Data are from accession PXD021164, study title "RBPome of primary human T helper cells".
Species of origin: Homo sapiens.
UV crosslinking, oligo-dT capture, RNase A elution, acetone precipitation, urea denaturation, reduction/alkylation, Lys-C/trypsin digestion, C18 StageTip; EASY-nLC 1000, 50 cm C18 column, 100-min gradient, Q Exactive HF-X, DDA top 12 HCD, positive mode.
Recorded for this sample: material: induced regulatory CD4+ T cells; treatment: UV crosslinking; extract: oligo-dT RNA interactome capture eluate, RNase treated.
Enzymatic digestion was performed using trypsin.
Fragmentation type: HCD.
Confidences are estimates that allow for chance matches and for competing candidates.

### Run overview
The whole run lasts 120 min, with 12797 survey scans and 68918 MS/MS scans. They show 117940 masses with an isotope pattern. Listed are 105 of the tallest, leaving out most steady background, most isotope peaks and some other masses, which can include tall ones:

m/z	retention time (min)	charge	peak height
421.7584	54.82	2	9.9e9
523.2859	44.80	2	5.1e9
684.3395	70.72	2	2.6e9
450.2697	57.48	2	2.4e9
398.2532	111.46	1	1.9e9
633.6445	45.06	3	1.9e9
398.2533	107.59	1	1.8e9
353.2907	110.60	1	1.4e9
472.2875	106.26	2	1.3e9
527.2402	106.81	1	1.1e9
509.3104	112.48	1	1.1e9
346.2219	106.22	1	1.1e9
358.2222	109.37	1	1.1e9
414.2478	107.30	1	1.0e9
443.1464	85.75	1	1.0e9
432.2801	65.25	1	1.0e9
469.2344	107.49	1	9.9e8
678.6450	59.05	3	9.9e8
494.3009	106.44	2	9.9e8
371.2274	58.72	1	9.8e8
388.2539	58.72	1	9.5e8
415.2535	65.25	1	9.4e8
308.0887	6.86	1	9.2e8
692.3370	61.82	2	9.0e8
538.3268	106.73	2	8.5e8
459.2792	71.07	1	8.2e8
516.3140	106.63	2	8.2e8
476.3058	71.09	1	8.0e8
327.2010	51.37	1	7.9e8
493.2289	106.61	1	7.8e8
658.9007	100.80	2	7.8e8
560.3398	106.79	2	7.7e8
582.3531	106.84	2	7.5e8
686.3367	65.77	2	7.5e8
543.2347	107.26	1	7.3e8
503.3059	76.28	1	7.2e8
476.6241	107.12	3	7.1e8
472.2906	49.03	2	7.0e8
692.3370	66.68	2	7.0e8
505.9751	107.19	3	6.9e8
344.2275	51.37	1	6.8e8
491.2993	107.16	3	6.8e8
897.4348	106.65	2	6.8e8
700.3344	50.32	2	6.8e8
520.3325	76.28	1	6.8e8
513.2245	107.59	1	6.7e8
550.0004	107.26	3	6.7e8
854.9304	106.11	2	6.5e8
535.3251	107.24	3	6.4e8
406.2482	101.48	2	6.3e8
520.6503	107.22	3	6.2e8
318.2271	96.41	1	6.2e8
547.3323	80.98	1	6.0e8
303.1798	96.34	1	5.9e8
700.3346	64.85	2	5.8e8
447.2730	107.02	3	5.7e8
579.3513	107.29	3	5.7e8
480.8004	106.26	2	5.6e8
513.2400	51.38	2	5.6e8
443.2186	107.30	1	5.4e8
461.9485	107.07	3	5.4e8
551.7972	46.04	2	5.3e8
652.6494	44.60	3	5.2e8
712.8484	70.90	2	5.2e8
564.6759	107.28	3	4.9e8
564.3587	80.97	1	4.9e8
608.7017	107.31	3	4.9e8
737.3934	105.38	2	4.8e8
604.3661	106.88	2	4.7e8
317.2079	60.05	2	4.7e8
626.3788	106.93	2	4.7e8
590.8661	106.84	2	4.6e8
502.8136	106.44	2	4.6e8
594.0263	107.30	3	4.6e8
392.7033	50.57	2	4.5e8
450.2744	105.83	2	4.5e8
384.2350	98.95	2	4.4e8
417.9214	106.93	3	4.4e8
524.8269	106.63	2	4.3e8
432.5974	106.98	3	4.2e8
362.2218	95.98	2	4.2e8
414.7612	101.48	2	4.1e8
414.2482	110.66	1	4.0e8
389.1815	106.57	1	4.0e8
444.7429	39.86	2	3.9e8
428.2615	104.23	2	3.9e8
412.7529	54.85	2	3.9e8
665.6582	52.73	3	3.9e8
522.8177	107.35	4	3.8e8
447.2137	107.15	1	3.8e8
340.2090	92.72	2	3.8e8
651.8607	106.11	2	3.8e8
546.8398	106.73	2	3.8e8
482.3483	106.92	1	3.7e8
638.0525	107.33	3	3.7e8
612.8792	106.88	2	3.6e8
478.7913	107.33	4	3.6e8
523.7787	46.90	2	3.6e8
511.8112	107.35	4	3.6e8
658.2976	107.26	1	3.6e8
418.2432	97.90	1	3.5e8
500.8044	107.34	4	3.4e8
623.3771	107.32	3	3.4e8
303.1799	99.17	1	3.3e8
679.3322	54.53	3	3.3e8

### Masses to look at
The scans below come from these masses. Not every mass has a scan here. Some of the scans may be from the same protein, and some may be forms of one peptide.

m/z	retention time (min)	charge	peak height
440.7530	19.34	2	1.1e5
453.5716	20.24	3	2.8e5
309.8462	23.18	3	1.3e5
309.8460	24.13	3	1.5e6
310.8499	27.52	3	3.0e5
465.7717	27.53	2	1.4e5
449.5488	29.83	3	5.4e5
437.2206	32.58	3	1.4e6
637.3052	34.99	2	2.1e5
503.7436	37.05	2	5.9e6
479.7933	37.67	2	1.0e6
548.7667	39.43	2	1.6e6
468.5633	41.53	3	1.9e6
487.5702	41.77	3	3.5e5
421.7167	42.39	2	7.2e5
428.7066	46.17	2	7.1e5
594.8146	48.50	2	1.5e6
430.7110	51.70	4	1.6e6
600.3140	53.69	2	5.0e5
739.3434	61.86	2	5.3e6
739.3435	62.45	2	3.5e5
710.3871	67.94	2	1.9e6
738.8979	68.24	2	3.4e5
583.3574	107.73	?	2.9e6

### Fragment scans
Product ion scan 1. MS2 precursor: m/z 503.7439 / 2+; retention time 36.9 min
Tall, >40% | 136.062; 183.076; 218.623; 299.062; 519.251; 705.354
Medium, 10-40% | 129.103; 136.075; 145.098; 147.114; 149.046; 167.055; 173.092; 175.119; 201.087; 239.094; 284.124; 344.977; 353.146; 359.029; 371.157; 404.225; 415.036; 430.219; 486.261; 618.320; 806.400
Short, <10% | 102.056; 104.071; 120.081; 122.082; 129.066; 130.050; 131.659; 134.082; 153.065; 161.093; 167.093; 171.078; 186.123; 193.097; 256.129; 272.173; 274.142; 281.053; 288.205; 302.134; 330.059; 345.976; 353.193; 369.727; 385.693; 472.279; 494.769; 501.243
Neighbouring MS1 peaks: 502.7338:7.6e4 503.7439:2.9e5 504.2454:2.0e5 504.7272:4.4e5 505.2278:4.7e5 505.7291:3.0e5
Ion assignments:
| m/z | ion |
|---|---|
| 102.056 | a1 |
| 130.050 | b1 |
| 173.092 | a2 |
| 175.119 | y1 |
| 183.076 | b2-H2O |
| 201.087 | b2 |
| 274.142 | a3 |
| 284.124 | b3-H2O |
| 302.134 | b3 |
| 371.157 | b4-H2O |
| 404.225 | y3 |
| 430.219 | y8-H2O++ |
| 501.243 | y4-H2O |
| 519.251 | y4 |
| 618.320 | y5 |
| 705.354 | y6 |
| 806.400 | y7 |
Candidates, best first:
1. [+42.0106]-SATSVDTQR (firm)

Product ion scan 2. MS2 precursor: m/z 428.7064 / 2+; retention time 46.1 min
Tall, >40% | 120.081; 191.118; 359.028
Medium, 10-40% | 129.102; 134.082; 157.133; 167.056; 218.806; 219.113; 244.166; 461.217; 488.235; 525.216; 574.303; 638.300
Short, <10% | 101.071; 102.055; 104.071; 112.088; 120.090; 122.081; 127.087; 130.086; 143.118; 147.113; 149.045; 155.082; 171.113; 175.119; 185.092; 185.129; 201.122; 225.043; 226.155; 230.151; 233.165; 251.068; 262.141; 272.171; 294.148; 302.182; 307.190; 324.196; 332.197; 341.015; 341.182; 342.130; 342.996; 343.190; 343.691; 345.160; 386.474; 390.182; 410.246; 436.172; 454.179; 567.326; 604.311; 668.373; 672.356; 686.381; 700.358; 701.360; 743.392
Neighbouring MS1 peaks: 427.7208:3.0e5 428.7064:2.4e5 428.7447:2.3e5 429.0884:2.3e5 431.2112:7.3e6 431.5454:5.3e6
Ion assignments:
| m/z | ion |
|---|---|
| 120.081 | immonium F |
| 129.102 | y1-H2O |
| 130.086 | y1-NH3 |
| 147.113 | y1 |
| 191.118 | a2 |
| 219.113 | b2 |
| 230.151 | y2-CH4SO |
| 294.148 | y2 |
| 332.197 | b3 |
| 345.160 | internal LAC[+57.0215] |
| 390.182 | y3-CH4SO |
| 454.179 | y3 |
| 461.217 | y4-CH4SO |
| 525.216 | y4 |
| 574.303 | y5-CH4SO |
| 638.300 | y5 |
Candidates, best first:
1. AFLAC[+57.0215]M[+15.9949]K (firm)

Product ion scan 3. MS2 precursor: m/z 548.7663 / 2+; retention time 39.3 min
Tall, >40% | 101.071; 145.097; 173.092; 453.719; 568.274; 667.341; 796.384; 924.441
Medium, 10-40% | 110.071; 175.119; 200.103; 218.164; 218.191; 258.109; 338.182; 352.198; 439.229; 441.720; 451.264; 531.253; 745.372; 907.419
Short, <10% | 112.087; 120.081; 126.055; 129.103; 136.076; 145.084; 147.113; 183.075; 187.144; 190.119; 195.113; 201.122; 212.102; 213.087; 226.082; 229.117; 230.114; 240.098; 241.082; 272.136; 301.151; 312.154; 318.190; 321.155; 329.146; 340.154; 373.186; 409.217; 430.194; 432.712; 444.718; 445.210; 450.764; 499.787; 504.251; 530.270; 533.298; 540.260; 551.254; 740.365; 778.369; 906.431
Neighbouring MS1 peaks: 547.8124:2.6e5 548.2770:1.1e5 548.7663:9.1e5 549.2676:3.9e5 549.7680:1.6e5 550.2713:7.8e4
Ion assignments:
| m/z | ion |
|---|---|
| 101.071 | immonium Q |
| 112.087 | immonium R-NH3 |
| 136.076 | immonium Y |
| 145.097 | a2 |
| 173.092 | b2 |
| 175.119 | y1 |
| 200.103 | internal AQ |
| 201.122 | internal EV-CO |
| 229.117 | internal EV |
| 230.114 | internal QE-CO |
| 240.098 | internal QE-H2O |
| 258.109 | internal QE |
| 301.151 | b3 |
| 321.155 | y2-NH3 |
| 329.146 | internal AQE |
| 338.182 | y2 |
| 430.194 | b4 |
| 439.229 | y3 |
| 453.719 | y7-H2O++ |
| 568.274 | y4 |
| 667.341 | y5 |
| 778.369 | y6-H2O |
| 796.384 | y6 |
| 906.431 | y7-H2O |
| 907.419 | y7-NH3 |
| 924.441 | y7 |
Candidates, best first:
1. TAQEVETYR (firm)

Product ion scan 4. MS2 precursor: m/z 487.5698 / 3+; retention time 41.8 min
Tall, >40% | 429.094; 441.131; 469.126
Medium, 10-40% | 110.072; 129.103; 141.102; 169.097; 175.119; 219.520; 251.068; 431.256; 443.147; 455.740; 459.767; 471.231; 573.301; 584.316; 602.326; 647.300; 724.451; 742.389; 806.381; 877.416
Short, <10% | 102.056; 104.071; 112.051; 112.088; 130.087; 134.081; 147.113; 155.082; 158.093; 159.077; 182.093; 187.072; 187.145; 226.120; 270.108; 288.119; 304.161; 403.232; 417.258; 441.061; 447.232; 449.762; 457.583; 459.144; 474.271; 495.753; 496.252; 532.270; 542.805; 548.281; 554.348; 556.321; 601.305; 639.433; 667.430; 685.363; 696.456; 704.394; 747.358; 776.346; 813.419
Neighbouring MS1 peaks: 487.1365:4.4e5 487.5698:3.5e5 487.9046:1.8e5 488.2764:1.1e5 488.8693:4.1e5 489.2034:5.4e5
Ion assignments:
| m/z | ion |
|---|---|
| 102.056 | immonium E |
| 112.088 | immonium R-NH3 |
| 134.081 | b2-H2O++ |
| 158.093 | y1-NH3 |
| 175.119 | y1 |
| 304.161 | y2 |
| 403.232 | y3 |
| 471.231 | b4 |
| 532.270 | y4 |
| 556.321 | a5 |
| 584.316 | b5 |
| 647.300 | y5 |
| 685.363 | b6 |
| 776.346 | y6 |
Candidates, best first:
1. [+57.0215]-RAGELTEDEVER (speculative)
2. RAGE[+57.0215]LTEDEVER (speculative)
The peaks do not settle the modification site.

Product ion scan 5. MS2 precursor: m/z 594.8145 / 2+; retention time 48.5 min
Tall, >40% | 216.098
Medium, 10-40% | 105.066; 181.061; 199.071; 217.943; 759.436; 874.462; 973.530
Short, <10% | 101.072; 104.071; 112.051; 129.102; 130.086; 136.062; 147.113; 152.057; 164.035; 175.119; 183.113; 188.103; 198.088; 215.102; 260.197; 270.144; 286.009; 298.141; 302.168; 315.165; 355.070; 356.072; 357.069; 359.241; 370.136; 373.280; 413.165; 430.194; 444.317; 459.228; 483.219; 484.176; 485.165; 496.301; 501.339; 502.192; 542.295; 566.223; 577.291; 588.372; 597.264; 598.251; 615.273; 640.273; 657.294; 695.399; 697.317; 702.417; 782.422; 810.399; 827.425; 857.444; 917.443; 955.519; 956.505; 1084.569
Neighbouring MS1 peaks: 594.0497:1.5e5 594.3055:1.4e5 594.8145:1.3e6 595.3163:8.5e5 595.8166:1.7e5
Ion assignments:
| m/z | ion |
|---|---|
| 101.072 | immonium Q |
| 129.102 | y1-H2O |
| 130.086 | y1-NH3 |
| 147.113 | y1 |
| 188.103 | a2 |
| 198.088 | b2-H2O |
| 199.071 | b2-NH3 |
| 215.102 | internal VN[+0.9840] |
| 216.098 | b2 |
| 260.197 | y2 |
| 298.141 | b3-NH3 |
| 315.165 | b3 |
| 373.280 | y3 |
| 413.165 | b4-NH3 |
| 430.194 | b4 |
| 444.317 | y4 |
| 501.339 | y5 |
| 542.295 | y11-H2O++ |
| 588.372 | y6 |
| 702.417 | y7 |
| 759.436 | y8 |
| 857.444 | y9-NH3 |
| 874.462 | y9 |
| 955.519 | y10-H2O |
| 956.505 | y10-NH3 |
| 973.530 | y10 |
| 1084.569 | y11-NH3 |
Candidates, best first:
1. SQVN[+0.9840]GNSGALIK (firm)

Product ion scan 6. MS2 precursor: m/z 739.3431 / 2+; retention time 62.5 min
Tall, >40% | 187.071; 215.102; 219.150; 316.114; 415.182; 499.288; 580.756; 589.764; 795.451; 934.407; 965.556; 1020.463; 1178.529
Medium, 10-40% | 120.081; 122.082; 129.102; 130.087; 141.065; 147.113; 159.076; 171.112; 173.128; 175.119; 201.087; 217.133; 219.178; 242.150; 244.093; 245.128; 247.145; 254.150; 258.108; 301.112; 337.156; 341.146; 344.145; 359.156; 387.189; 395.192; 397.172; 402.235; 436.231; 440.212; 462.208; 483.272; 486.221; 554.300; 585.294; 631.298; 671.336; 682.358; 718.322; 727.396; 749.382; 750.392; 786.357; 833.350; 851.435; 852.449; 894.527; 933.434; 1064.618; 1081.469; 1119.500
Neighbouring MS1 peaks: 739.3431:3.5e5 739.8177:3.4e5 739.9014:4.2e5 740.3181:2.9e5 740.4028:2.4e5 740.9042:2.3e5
Ion assignments:
| m/z | ion |
|---|---|
| 120.081 | immonium F |
| 129.102 | y1-H2O |
| 130.087 | y1-NH3 |
| 147.113 | y1 |
| 159.076 | a2 |
| 187.071 | b2 |
| 258.108 | b3 |
| 341.146 | b4-H2O |
| 359.156 | b4 |
| 402.235 | y4 |
| 440.212 | b5-H2O |
| 499.288 | y5 |
| 671.336 | y6 |
| 786.357 | y7 |
| 933.434 | y8 |
| 1020.463 | y9 |
Candidates, best first:
1. GEATVSFDD[+57.0215]PPSAK (fair)

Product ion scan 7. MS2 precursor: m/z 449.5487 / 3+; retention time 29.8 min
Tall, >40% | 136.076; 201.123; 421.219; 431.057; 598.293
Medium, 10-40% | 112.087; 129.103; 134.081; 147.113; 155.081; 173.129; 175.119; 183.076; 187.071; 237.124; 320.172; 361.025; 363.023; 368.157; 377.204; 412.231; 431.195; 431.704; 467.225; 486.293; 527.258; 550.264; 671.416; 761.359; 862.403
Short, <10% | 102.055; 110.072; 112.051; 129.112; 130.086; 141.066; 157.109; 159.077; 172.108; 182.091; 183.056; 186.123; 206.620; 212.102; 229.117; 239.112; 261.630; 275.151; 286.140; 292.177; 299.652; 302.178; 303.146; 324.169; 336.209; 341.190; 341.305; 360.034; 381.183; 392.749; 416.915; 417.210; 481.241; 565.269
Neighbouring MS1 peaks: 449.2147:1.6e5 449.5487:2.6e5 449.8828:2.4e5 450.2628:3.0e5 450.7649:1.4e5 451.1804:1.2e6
Ion assignments:
| m/z | ion |
|---|---|
| 102.055 | immonium E |
| 110.072 | immonium H |
| 129.103 | y1-H2O |
| 130.086 | y1-NH3 |
| 136.076 | immonium Y |
| 147.113 | y1 |
| 172.108 | a2 |
| 182.091 | b2-H2O |
| 183.076 | b2-NH3 |
| 206.620 | y3++ |
| 239.112 | b3-H2O |
| 286.140 | internal GEV |
| 299.652 | y5++ |
| 324.169 | y2-NH3 |
| 341.190 | y2 |
| 368.157 | b4-H2O |
| 381.183 | y6++ |
| 412.231 | y3 |
| 431.704 | y7++ |
| 467.225 | b5-H2O |
| 481.241 | y8++ |
| 527.258 | y4 |
| 565.269 | y10-H2O++ |
| 598.293 | y5 |
| 761.359 | y6 |
| 862.403 | y7 |
Candidates, best first:
1. QAGEVTYADAH[+57.0215]K (good)

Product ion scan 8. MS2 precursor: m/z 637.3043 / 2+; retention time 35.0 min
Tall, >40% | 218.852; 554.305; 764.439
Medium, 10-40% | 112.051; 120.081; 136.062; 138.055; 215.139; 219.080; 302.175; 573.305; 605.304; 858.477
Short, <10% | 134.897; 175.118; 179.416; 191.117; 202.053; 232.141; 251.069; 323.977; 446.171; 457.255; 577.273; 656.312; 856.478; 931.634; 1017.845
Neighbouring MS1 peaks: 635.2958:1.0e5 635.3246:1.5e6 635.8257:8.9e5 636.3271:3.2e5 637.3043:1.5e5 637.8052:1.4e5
Ion assignments:
| m/z | ion |
|---|---|
| 175.118 | y1 |
| 219.080 | b2 |
| 232.141 | y2 |
| 446.171 | b5-CH4SO |
| 457.255 | y4 |
| 554.305 | y5 |
| 605.304 | p-CH4SO++ |
| 656.312 | b7-CH4SO |
| 764.439 | y7 |
Candidates, best first:
1. AM[+15.9949]GSM[+15.9949]PLPPQGR (firm)

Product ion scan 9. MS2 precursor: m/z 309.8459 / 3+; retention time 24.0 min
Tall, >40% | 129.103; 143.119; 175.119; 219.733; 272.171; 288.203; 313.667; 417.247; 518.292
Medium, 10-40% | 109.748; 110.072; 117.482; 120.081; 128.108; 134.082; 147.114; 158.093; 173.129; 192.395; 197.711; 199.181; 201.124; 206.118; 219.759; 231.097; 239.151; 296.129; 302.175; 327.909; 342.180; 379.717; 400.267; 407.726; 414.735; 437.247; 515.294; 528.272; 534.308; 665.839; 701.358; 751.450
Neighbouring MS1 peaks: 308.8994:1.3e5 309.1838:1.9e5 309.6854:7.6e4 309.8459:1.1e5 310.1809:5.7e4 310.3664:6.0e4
Ion assignments:
| m/z | ion |
|---|---|
| 158.093 | y1-NH3 |
| 175.119 | y1 |
| 199.181 | a2 |
| 272.171 | y2 |
| 342.180 | y5-H2O++ |
| 400.267 | y3 |
| 407.726 | y6++ |
| 515.294 | y4 |
| 528.272 | b4 |
| 701.358 | y5 |
Candidates, best first:
1. LIE[+57.0215]DKPR (fair)

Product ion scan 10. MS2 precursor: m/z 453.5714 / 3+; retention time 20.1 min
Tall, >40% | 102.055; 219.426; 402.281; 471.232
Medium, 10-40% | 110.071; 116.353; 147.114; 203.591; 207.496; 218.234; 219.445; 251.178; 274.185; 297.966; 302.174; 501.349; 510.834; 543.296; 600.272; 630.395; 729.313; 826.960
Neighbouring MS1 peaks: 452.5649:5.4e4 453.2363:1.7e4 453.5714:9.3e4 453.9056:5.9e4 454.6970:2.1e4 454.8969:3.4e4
Ion assignments:
| m/z | ion |
|---|---|
| 102.055 | immonium E |
| 147.114 | y1 |
| 251.178 | y4++ |
| 402.281 | y3 |
| 471.232 | b3 |
| 501.349 | y4 |
| 600.272 | b4 |
| 630.395 | y5 |
| 729.313 | b5 |
Candidates, best first:
1. [+57.0215]-RQEEEEVVRK (fair)

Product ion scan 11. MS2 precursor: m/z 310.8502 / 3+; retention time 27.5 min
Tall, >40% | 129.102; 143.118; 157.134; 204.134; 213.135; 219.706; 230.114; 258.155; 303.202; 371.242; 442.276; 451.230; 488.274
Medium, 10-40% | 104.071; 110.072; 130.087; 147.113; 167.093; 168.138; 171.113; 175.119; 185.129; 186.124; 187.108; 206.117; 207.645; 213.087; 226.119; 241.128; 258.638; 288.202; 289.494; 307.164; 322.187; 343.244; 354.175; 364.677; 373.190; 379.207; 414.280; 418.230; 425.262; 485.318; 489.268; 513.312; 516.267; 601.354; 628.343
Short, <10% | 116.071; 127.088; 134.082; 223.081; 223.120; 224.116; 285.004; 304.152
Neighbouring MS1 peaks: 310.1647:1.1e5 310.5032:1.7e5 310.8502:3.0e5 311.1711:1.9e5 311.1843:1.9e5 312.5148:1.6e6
Ion assignments:
| m/z | ion |
|---|---|
| 129.102 | y1-H2O |
| 130.087 | y1-NH3 |
| 147.113 | y1 |
| 186.124 | b3++ |
| 187.108 | y2-NH3 |
| 204.134 | y2 |
| 241.128 | b2-NH3 |
| 258.155 | b2 |
| 303.202 | y3 |
| 343.244 | a3 |
| 371.242 | b3 |
| 414.280 | a4 |
| 418.230 | y4 |
| 442.276 | b4 |
| 485.318 | a5 |
| 489.268 | y5 |
| 513.312 | b5 |
| 628.343 | b6 |
Candidates, best first:
1. TRLAADVGK (firm)

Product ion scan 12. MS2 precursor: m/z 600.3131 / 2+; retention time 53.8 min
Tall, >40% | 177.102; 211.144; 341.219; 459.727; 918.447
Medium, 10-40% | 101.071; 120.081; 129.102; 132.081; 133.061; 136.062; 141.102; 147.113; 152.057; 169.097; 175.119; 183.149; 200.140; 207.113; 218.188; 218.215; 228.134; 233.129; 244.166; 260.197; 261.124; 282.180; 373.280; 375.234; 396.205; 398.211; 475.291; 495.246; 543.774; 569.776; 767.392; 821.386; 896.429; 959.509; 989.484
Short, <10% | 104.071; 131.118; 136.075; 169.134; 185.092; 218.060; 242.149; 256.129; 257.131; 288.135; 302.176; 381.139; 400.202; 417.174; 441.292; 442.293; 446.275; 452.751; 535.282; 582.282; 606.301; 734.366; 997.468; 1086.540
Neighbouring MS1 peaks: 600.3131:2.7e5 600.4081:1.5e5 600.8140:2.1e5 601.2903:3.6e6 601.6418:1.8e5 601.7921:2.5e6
Ion assignments:
| m/z | ion |
|---|---|
| 101.071 | immonium Q |
| 175.119 | y1 |
| 183.149 | a2 |
| 211.144 | b2 |
| 256.129 | internal APS |
| 282.180 | b3 |
| 375.234 | y3 |
| 446.275 | y4 |
| 459.727 | y8++ |
| 495.246 | y9++ |
| 543.774 | y10++ |
| 606.301 | y5 |
| 734.366 | y6 |
| 821.386 | y7 |
| 918.447 | y8 |
| 989.484 | y9 |
| 1086.540 | y10 |
Candidates, best first:
1. LPAPSQC[+57.0215]ALSR (firm)

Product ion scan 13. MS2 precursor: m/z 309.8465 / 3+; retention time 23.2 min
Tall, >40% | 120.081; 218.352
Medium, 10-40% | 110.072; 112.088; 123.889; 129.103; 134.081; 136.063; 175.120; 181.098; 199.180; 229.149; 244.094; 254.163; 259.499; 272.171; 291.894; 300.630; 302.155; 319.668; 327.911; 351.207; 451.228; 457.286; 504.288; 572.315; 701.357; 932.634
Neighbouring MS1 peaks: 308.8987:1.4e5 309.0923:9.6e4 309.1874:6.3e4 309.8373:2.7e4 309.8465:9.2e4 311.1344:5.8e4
Ion assignments:
| m/z | ion |
|---|---|
| 112.088 | immonium R-NH3 |
| 175.120 | y1 |
| 199.180 | a2 |
| 229.149 | y3++ |
| 254.163 | y2-H2O |
| 272.171 | y2 |
| 457.286 | y3 |
| 572.315 | y4 |
| 701.357 | y5 |
Candidates, best first:
1. LIEDK[+57.0215]PR (good)

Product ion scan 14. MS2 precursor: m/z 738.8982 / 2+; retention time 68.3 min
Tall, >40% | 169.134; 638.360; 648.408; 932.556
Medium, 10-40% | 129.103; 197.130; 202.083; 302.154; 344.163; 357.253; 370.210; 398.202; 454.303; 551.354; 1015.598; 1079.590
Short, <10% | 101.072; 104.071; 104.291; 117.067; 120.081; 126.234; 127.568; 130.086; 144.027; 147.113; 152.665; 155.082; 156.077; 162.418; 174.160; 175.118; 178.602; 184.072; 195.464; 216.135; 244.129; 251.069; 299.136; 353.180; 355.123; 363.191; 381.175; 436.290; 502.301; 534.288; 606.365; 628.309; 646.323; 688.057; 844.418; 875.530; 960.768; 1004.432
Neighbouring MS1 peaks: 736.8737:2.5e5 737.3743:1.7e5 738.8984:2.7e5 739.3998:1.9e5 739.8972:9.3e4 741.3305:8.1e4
Ion assignments:
| m/z | ion |
|---|---|
| 117.067 | a1 |
| 129.103 | y1-H2O |
| 130.086 | y1-NH3 |
| 147.113 | y1 |
| 155.082 | internal GP |
| 169.134 | internal PV-CO |
| 184.072 | b2-H2O |
| 197.130 | internal PV |
| 202.083 | b2 |
| 299.136 | b3 |
| 344.163 | internal PVM[+15.9949] |
| 357.253 | y3 |
| 370.210 | a4 |
| 398.202 | b4 |
| 436.290 | y4-H2O |
| 454.303 | y4 |
| 502.301 | internal PPPPI |
| 551.354 | y5 |
| 606.365 | y13-CH4SO++ |
| 638.360 | y13++ |
| 648.408 | y6 |
| 875.530 | y9 |
| 932.556 | y10 |
| 1015.598 | y11-CH4SO |
| 1079.590 | y11 |
Candidates, best first:
1. [+57.0215]-SGPVM[+15.9949]GGGLPPPPIK (fair)

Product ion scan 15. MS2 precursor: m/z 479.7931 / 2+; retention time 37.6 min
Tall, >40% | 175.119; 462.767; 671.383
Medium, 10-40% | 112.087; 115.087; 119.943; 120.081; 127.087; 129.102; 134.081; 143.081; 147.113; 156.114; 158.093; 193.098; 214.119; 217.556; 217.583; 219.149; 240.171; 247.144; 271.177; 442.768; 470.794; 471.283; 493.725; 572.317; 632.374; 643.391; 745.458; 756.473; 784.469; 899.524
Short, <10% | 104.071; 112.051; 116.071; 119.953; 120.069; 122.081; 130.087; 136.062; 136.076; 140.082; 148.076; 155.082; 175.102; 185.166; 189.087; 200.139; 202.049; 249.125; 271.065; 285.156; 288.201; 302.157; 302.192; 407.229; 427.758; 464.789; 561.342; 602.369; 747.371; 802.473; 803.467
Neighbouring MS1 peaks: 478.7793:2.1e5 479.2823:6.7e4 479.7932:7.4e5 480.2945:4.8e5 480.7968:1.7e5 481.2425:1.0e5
Ion assignments:
| m/z | ion |
|---|---|
| 112.087 | immonium R-NH3 |
| 158.093 | y1-NH3 |
| 175.119 | y1 |
| 271.177 | y2-NH3 |
| 288.201 | y2 |
| 471.283 | p-NH3++ |
| 561.342 | y5 |
| 572.317 | b5 |
| 632.374 | y6 |
| 643.391 | a6 |
| 671.383 | b6 |
| 745.458 | y7 |
| 756.473 | a7 |
| 784.469 | b7 |
Candidates, best first:
1. [+57.0215]-RLASSVLR (fair)

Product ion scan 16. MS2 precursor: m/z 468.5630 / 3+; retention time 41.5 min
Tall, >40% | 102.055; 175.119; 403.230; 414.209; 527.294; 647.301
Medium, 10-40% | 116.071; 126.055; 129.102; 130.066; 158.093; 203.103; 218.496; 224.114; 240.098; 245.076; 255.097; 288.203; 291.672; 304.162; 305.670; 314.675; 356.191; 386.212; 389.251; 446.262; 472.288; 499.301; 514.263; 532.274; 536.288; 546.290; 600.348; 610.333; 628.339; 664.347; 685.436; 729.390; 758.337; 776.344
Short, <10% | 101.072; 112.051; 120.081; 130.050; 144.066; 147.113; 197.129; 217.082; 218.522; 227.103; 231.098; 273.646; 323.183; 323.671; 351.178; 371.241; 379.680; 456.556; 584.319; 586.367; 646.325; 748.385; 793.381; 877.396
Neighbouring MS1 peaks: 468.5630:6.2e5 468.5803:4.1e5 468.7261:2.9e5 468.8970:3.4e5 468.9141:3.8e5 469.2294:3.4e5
Ion assignments:
| m/z | ion |
|---|---|
| 102.055 | immonium E |
| 158.093 | y1-NH3 |
| 175.119 | y1 |
| 203.103 | internal TE-CO |
| 217.082 | internal ED-CO |
| 231.098 | internal TE |
| 245.076 | internal ED |
| 304.162 | y2 |
| 305.670 | b6-H2O++ |
| 314.675 | b6++ |
| 386.212 | a4 |
| 403.230 | y3 |
| 414.209 | b4 |
| 499.301 | a5 |
| 514.263 | y4-H2O |
| 527.294 | b5 |
| 532.274 | y4 |
| 600.348 | a6 |
| 610.333 | b6-H2O |
| 628.339 | b6 |
| 647.301 | y5 |
| 758.337 | y6-H2O |
| 776.344 | y6 |
| 877.396 | y7 |
Candidates, best first:
1. RAGELTEDEVER (firm)

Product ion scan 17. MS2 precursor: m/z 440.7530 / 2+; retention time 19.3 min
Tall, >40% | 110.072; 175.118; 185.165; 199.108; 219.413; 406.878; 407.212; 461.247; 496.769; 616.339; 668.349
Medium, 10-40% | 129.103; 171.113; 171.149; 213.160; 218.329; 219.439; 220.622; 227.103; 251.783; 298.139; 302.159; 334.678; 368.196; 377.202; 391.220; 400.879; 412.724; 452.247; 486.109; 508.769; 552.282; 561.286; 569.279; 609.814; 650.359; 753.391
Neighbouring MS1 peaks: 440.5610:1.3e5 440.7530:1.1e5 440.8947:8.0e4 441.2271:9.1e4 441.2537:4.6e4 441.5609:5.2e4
Ion assignments:
| m/z | ion |
|---|---|
| 110.072 | immonium H |
| 175.118 | y1 |
| 185.165 | a2 |
| 213.160 | b2 |
| 334.678 | y5++ |
| 391.220 | y6++ |
| 569.279 | y4 |
| 668.349 | y5 |
Candidates, best first:
1. VIVEH[+57.0215]AR (fair)

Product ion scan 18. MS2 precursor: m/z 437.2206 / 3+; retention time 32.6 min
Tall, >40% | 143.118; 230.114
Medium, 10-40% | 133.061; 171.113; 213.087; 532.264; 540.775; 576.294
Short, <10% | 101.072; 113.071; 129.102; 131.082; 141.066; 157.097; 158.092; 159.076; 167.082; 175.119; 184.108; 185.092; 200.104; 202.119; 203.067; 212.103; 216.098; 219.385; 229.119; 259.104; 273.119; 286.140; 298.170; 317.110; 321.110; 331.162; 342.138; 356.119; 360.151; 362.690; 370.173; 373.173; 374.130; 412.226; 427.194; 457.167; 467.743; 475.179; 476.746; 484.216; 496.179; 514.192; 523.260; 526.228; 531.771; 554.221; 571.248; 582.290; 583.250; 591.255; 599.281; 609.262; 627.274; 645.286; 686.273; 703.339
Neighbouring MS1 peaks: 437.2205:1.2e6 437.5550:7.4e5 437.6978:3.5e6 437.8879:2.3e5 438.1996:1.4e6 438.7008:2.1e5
Ion assignments:
| m/z | ion |
|---|---|
| 101.072 | immonium Q |
| 131.082 | a1 |
| 158.092 | y1-NH3 |
| 159.076 | b1 |
| 175.119 | y1 |
| 200.104 | internal AQ |
| 202.119 | a2 |
| 212.103 | b2-H2O |
| 229.119 | internal EV |
| 230.114 | b2 |
| 298.170 | y4++ |
| 362.690 | y5++ |
| 412.226 | y6++ |
| 467.743 | y7-H2O++ |
| 476.746 | y7++ |
| 531.771 | y8-H2O++ |
| 532.264 | y8-NH3++ |
| 540.775 | y8++ |
| 576.294 | y9++ |
Candidates, best first:
1. [+57.0215]-TAQEVETYRR (good)

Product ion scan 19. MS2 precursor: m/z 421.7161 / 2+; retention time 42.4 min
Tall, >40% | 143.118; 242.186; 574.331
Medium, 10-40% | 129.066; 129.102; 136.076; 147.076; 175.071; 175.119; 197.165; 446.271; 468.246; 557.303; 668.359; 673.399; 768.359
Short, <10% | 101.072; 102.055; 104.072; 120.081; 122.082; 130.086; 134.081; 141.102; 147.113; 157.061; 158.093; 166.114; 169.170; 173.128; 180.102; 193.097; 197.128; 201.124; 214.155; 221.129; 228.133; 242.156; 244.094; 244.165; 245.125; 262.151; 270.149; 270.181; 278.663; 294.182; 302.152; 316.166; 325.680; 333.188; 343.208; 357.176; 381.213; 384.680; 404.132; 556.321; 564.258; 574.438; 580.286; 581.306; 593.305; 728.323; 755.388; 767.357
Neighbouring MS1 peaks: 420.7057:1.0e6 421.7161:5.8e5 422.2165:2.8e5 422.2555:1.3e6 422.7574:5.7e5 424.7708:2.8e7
Ion assignments:
| m/z | ion |
|---|---|
| 120.081 | immonium F |
| 129.102 | y1-H2O |
| 130.086 | y1-NH3 |
| 147.076 | a2 |
| 147.113 | y1 |
| 157.061 | b2-H2O |
| 175.071 | b2 |
| 244.094 | b3-H2O |
| 294.182 | y2 |
| 325.680 | y6-H2O++ |
| 357.176 | b4-H2O |
| 381.213 | y3 |
| 468.246 | y4 |
| 668.359 | y6 |
| 755.388 | y7 |
Candidates, best first:
1. SSSISSFK (firm)

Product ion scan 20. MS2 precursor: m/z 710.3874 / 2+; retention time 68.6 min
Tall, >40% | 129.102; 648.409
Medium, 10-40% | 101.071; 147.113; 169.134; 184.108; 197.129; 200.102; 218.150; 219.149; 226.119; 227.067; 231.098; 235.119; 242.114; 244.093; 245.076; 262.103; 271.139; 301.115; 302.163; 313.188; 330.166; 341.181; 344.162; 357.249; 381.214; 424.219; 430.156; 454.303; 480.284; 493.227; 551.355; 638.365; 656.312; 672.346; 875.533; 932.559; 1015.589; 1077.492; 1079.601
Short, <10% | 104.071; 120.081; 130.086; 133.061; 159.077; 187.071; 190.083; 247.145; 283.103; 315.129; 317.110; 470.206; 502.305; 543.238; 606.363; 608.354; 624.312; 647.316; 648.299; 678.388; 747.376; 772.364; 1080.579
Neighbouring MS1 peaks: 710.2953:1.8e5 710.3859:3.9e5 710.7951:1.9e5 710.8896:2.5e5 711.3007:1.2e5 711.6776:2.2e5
Ion assignments:
| m/z | ion |
|---|---|
| 129.102 | y1-H2O |
| 130.086 | y1-NH3 |
| 147.113 | y1 |
| 242.114 | b3 |
| 313.188 | a4 |
| 341.181 | b4 |
| 344.162 | internal PVM[+15.9949] |
| 357.249 | y3 |
| 424.219 | b5-CH4SO |
| 454.303 | y4 |
| 470.206 | b5-H2O |
| 502.305 | internal PPPPI |
| 551.355 | y5 |
| 606.363 | y13-CH4SO++ |
| 638.365 | y13++ |
| 648.409 | y6 |
| 678.388 | p-CH4SO++ |
| 772.364 | b9 |
| 875.533 | y9 |
| 932.559 | y10 |
| 1015.589 | y11-CH4SO |
| 1079.601 | y11 |
Candidates, best first:
1. SGPVM[+15.9949]GGGLPPPPIK (firm)

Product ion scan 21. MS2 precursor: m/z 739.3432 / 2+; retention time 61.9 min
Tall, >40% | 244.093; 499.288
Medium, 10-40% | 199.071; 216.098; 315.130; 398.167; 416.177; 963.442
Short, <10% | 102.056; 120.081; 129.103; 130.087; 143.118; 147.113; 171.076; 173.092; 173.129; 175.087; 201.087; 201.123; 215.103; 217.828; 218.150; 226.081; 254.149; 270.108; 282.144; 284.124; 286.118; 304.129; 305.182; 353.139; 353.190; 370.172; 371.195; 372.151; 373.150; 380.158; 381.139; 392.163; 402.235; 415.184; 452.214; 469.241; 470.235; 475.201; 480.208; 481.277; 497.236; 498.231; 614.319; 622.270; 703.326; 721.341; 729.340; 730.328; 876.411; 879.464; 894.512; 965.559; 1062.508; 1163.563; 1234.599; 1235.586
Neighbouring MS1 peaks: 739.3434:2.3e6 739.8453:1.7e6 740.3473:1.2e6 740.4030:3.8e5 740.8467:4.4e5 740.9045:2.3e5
Ion assignments:
| m/z | ion |
|---|---|
| 102.056 | immonium E |
| 120.081 | immonium F |
| 129.103 | y1-H2O |
| 130.087 | y1-NH3 |
| 147.113 | y1 |
| 173.092 | internal AT |
| 201.087 | internal EA |
| 201.123 | y2-NH3 |
| 216.098 | a2 |
| 218.150 | y2 |
| 226.081 | b2-H2O |
| 244.093 | b2 |
| 282.144 | internal PPS |
| 305.182 | y3 |
| 315.130 | b3 |
| 398.167 | b4-H2O |
| 402.235 | y4 |
| 416.177 | b4 |
| 481.277 | y5-H2O |
| 497.236 | b5-H2O |
| 499.288 | y5 |
| 614.319 | y6 |
| 729.340 | y7 |
| 876.411 | y8 |
| 963.442 | y9 |
| 1062.508 | y10 |
| 1163.563 | y11 |
| 1234.599 | y12 |
Candidates, best first:
1. [+57.0215]-GEATVSFDDPPSAK (fair)
2. GE[+57.0215]ATVSFDDPPSAK (speculative)
The peaks do not settle the modification site.

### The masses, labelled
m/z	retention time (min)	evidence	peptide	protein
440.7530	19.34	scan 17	VIVEH[+57.0215]AR (uncertain)	SRSF6 (or a close relative), if the peptide is right
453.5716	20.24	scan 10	[+57.0215]-RQEEEEVVRK (uncertain)	YTHDF1, if the peptide is right
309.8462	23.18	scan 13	LIEDK[+57.0215]PR	SRSF6
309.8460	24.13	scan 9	LIE[+57.0215]DKPR (uncertain)	SRSF6, if the peptide is right
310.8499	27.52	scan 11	TRLAADVGK	SLC25A5 (or a close relative)
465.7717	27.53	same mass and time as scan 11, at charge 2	TRLAADVGK	SLC25A5 (or a close relative)
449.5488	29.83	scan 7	QAGEVTYADAH[+57.0215]K	SRSF6 (or a close relative)
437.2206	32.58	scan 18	[+57.0215]-TAQEVETYRR	DDX5
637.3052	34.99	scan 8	AM[+15.9949]GSM[+15.9949]PLPPQGR	FAM120C
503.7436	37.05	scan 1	[+42.0106]-SATSVDTQR	YTHDF1
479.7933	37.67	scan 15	[+57.0215]-RLASSVLR (uncertain)	RPL19, if the peptide is right
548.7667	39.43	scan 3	TAQEVETYR	DDX5
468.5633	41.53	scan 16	RAGELTEDEVER	RPS18
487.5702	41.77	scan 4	[+57.0215]-RAGELTEDEVER (only a guess)	RPS18, if the peptide is right
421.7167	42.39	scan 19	SSSISSFK	LCP1
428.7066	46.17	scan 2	AFLAC[+57.0215]M[+15.9949]K	FAM120C
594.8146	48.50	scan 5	SQVN[+0.9840]GNSGALIK	FAM120C
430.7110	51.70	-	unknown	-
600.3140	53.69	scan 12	LPAPSQC[+57.0215]ALSR	FAM120C
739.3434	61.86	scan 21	[+57.0215]-GEATVSFDDPPSAK (uncertain)	TAF15 (or a close relative), if the peptide is right
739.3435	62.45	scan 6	GEATVSFDD[+57.0215]PPSAK (uncertain)	TAF15 (or a close relative), if the peptide is right
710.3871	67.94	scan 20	SGPVM[+15.9949]GGGLPPPPIK	YTHDF1
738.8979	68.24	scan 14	[+57.0215]-SGPVM[+15.9949]GGGLPPPPIK (uncertain)	YTHDF1, if the peptide is right
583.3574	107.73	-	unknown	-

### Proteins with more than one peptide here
- Scans 1 and 20: 2 peptides of YTH domain-containing family protein 1 (YTHDF1, Q9BYJ9). These scans cover residues 2-10 and 252-266 of its 559 residues. Scans 10 and 14 may belong here too.
- Scans 2, 5, 8 and 12: 4 peptides of Constitutive coactivator of PPAR-gamma-like protein 2 (FAM120C, Q9NX05). These scans cover residues 741-747, 930-941, 1031-1042 and 1050-1060 of its 1096 residues.
- Scans 3 and 18: 2 peptides of Probable ATP-dependent RNA helicase DDX5 (DDX5, P17844). These scans cover residues 69-78 of its 614 residues.
- Scans 7 and 13: 2 peptides of Serine/arginine-rich splicing factor 6 (SRSF6, Q13247). These scans cover residues 132-143 and 178-184 of its 344 residues. 1 of the peptides could also come from a close relative. Scans 9 and 17 may belong here too.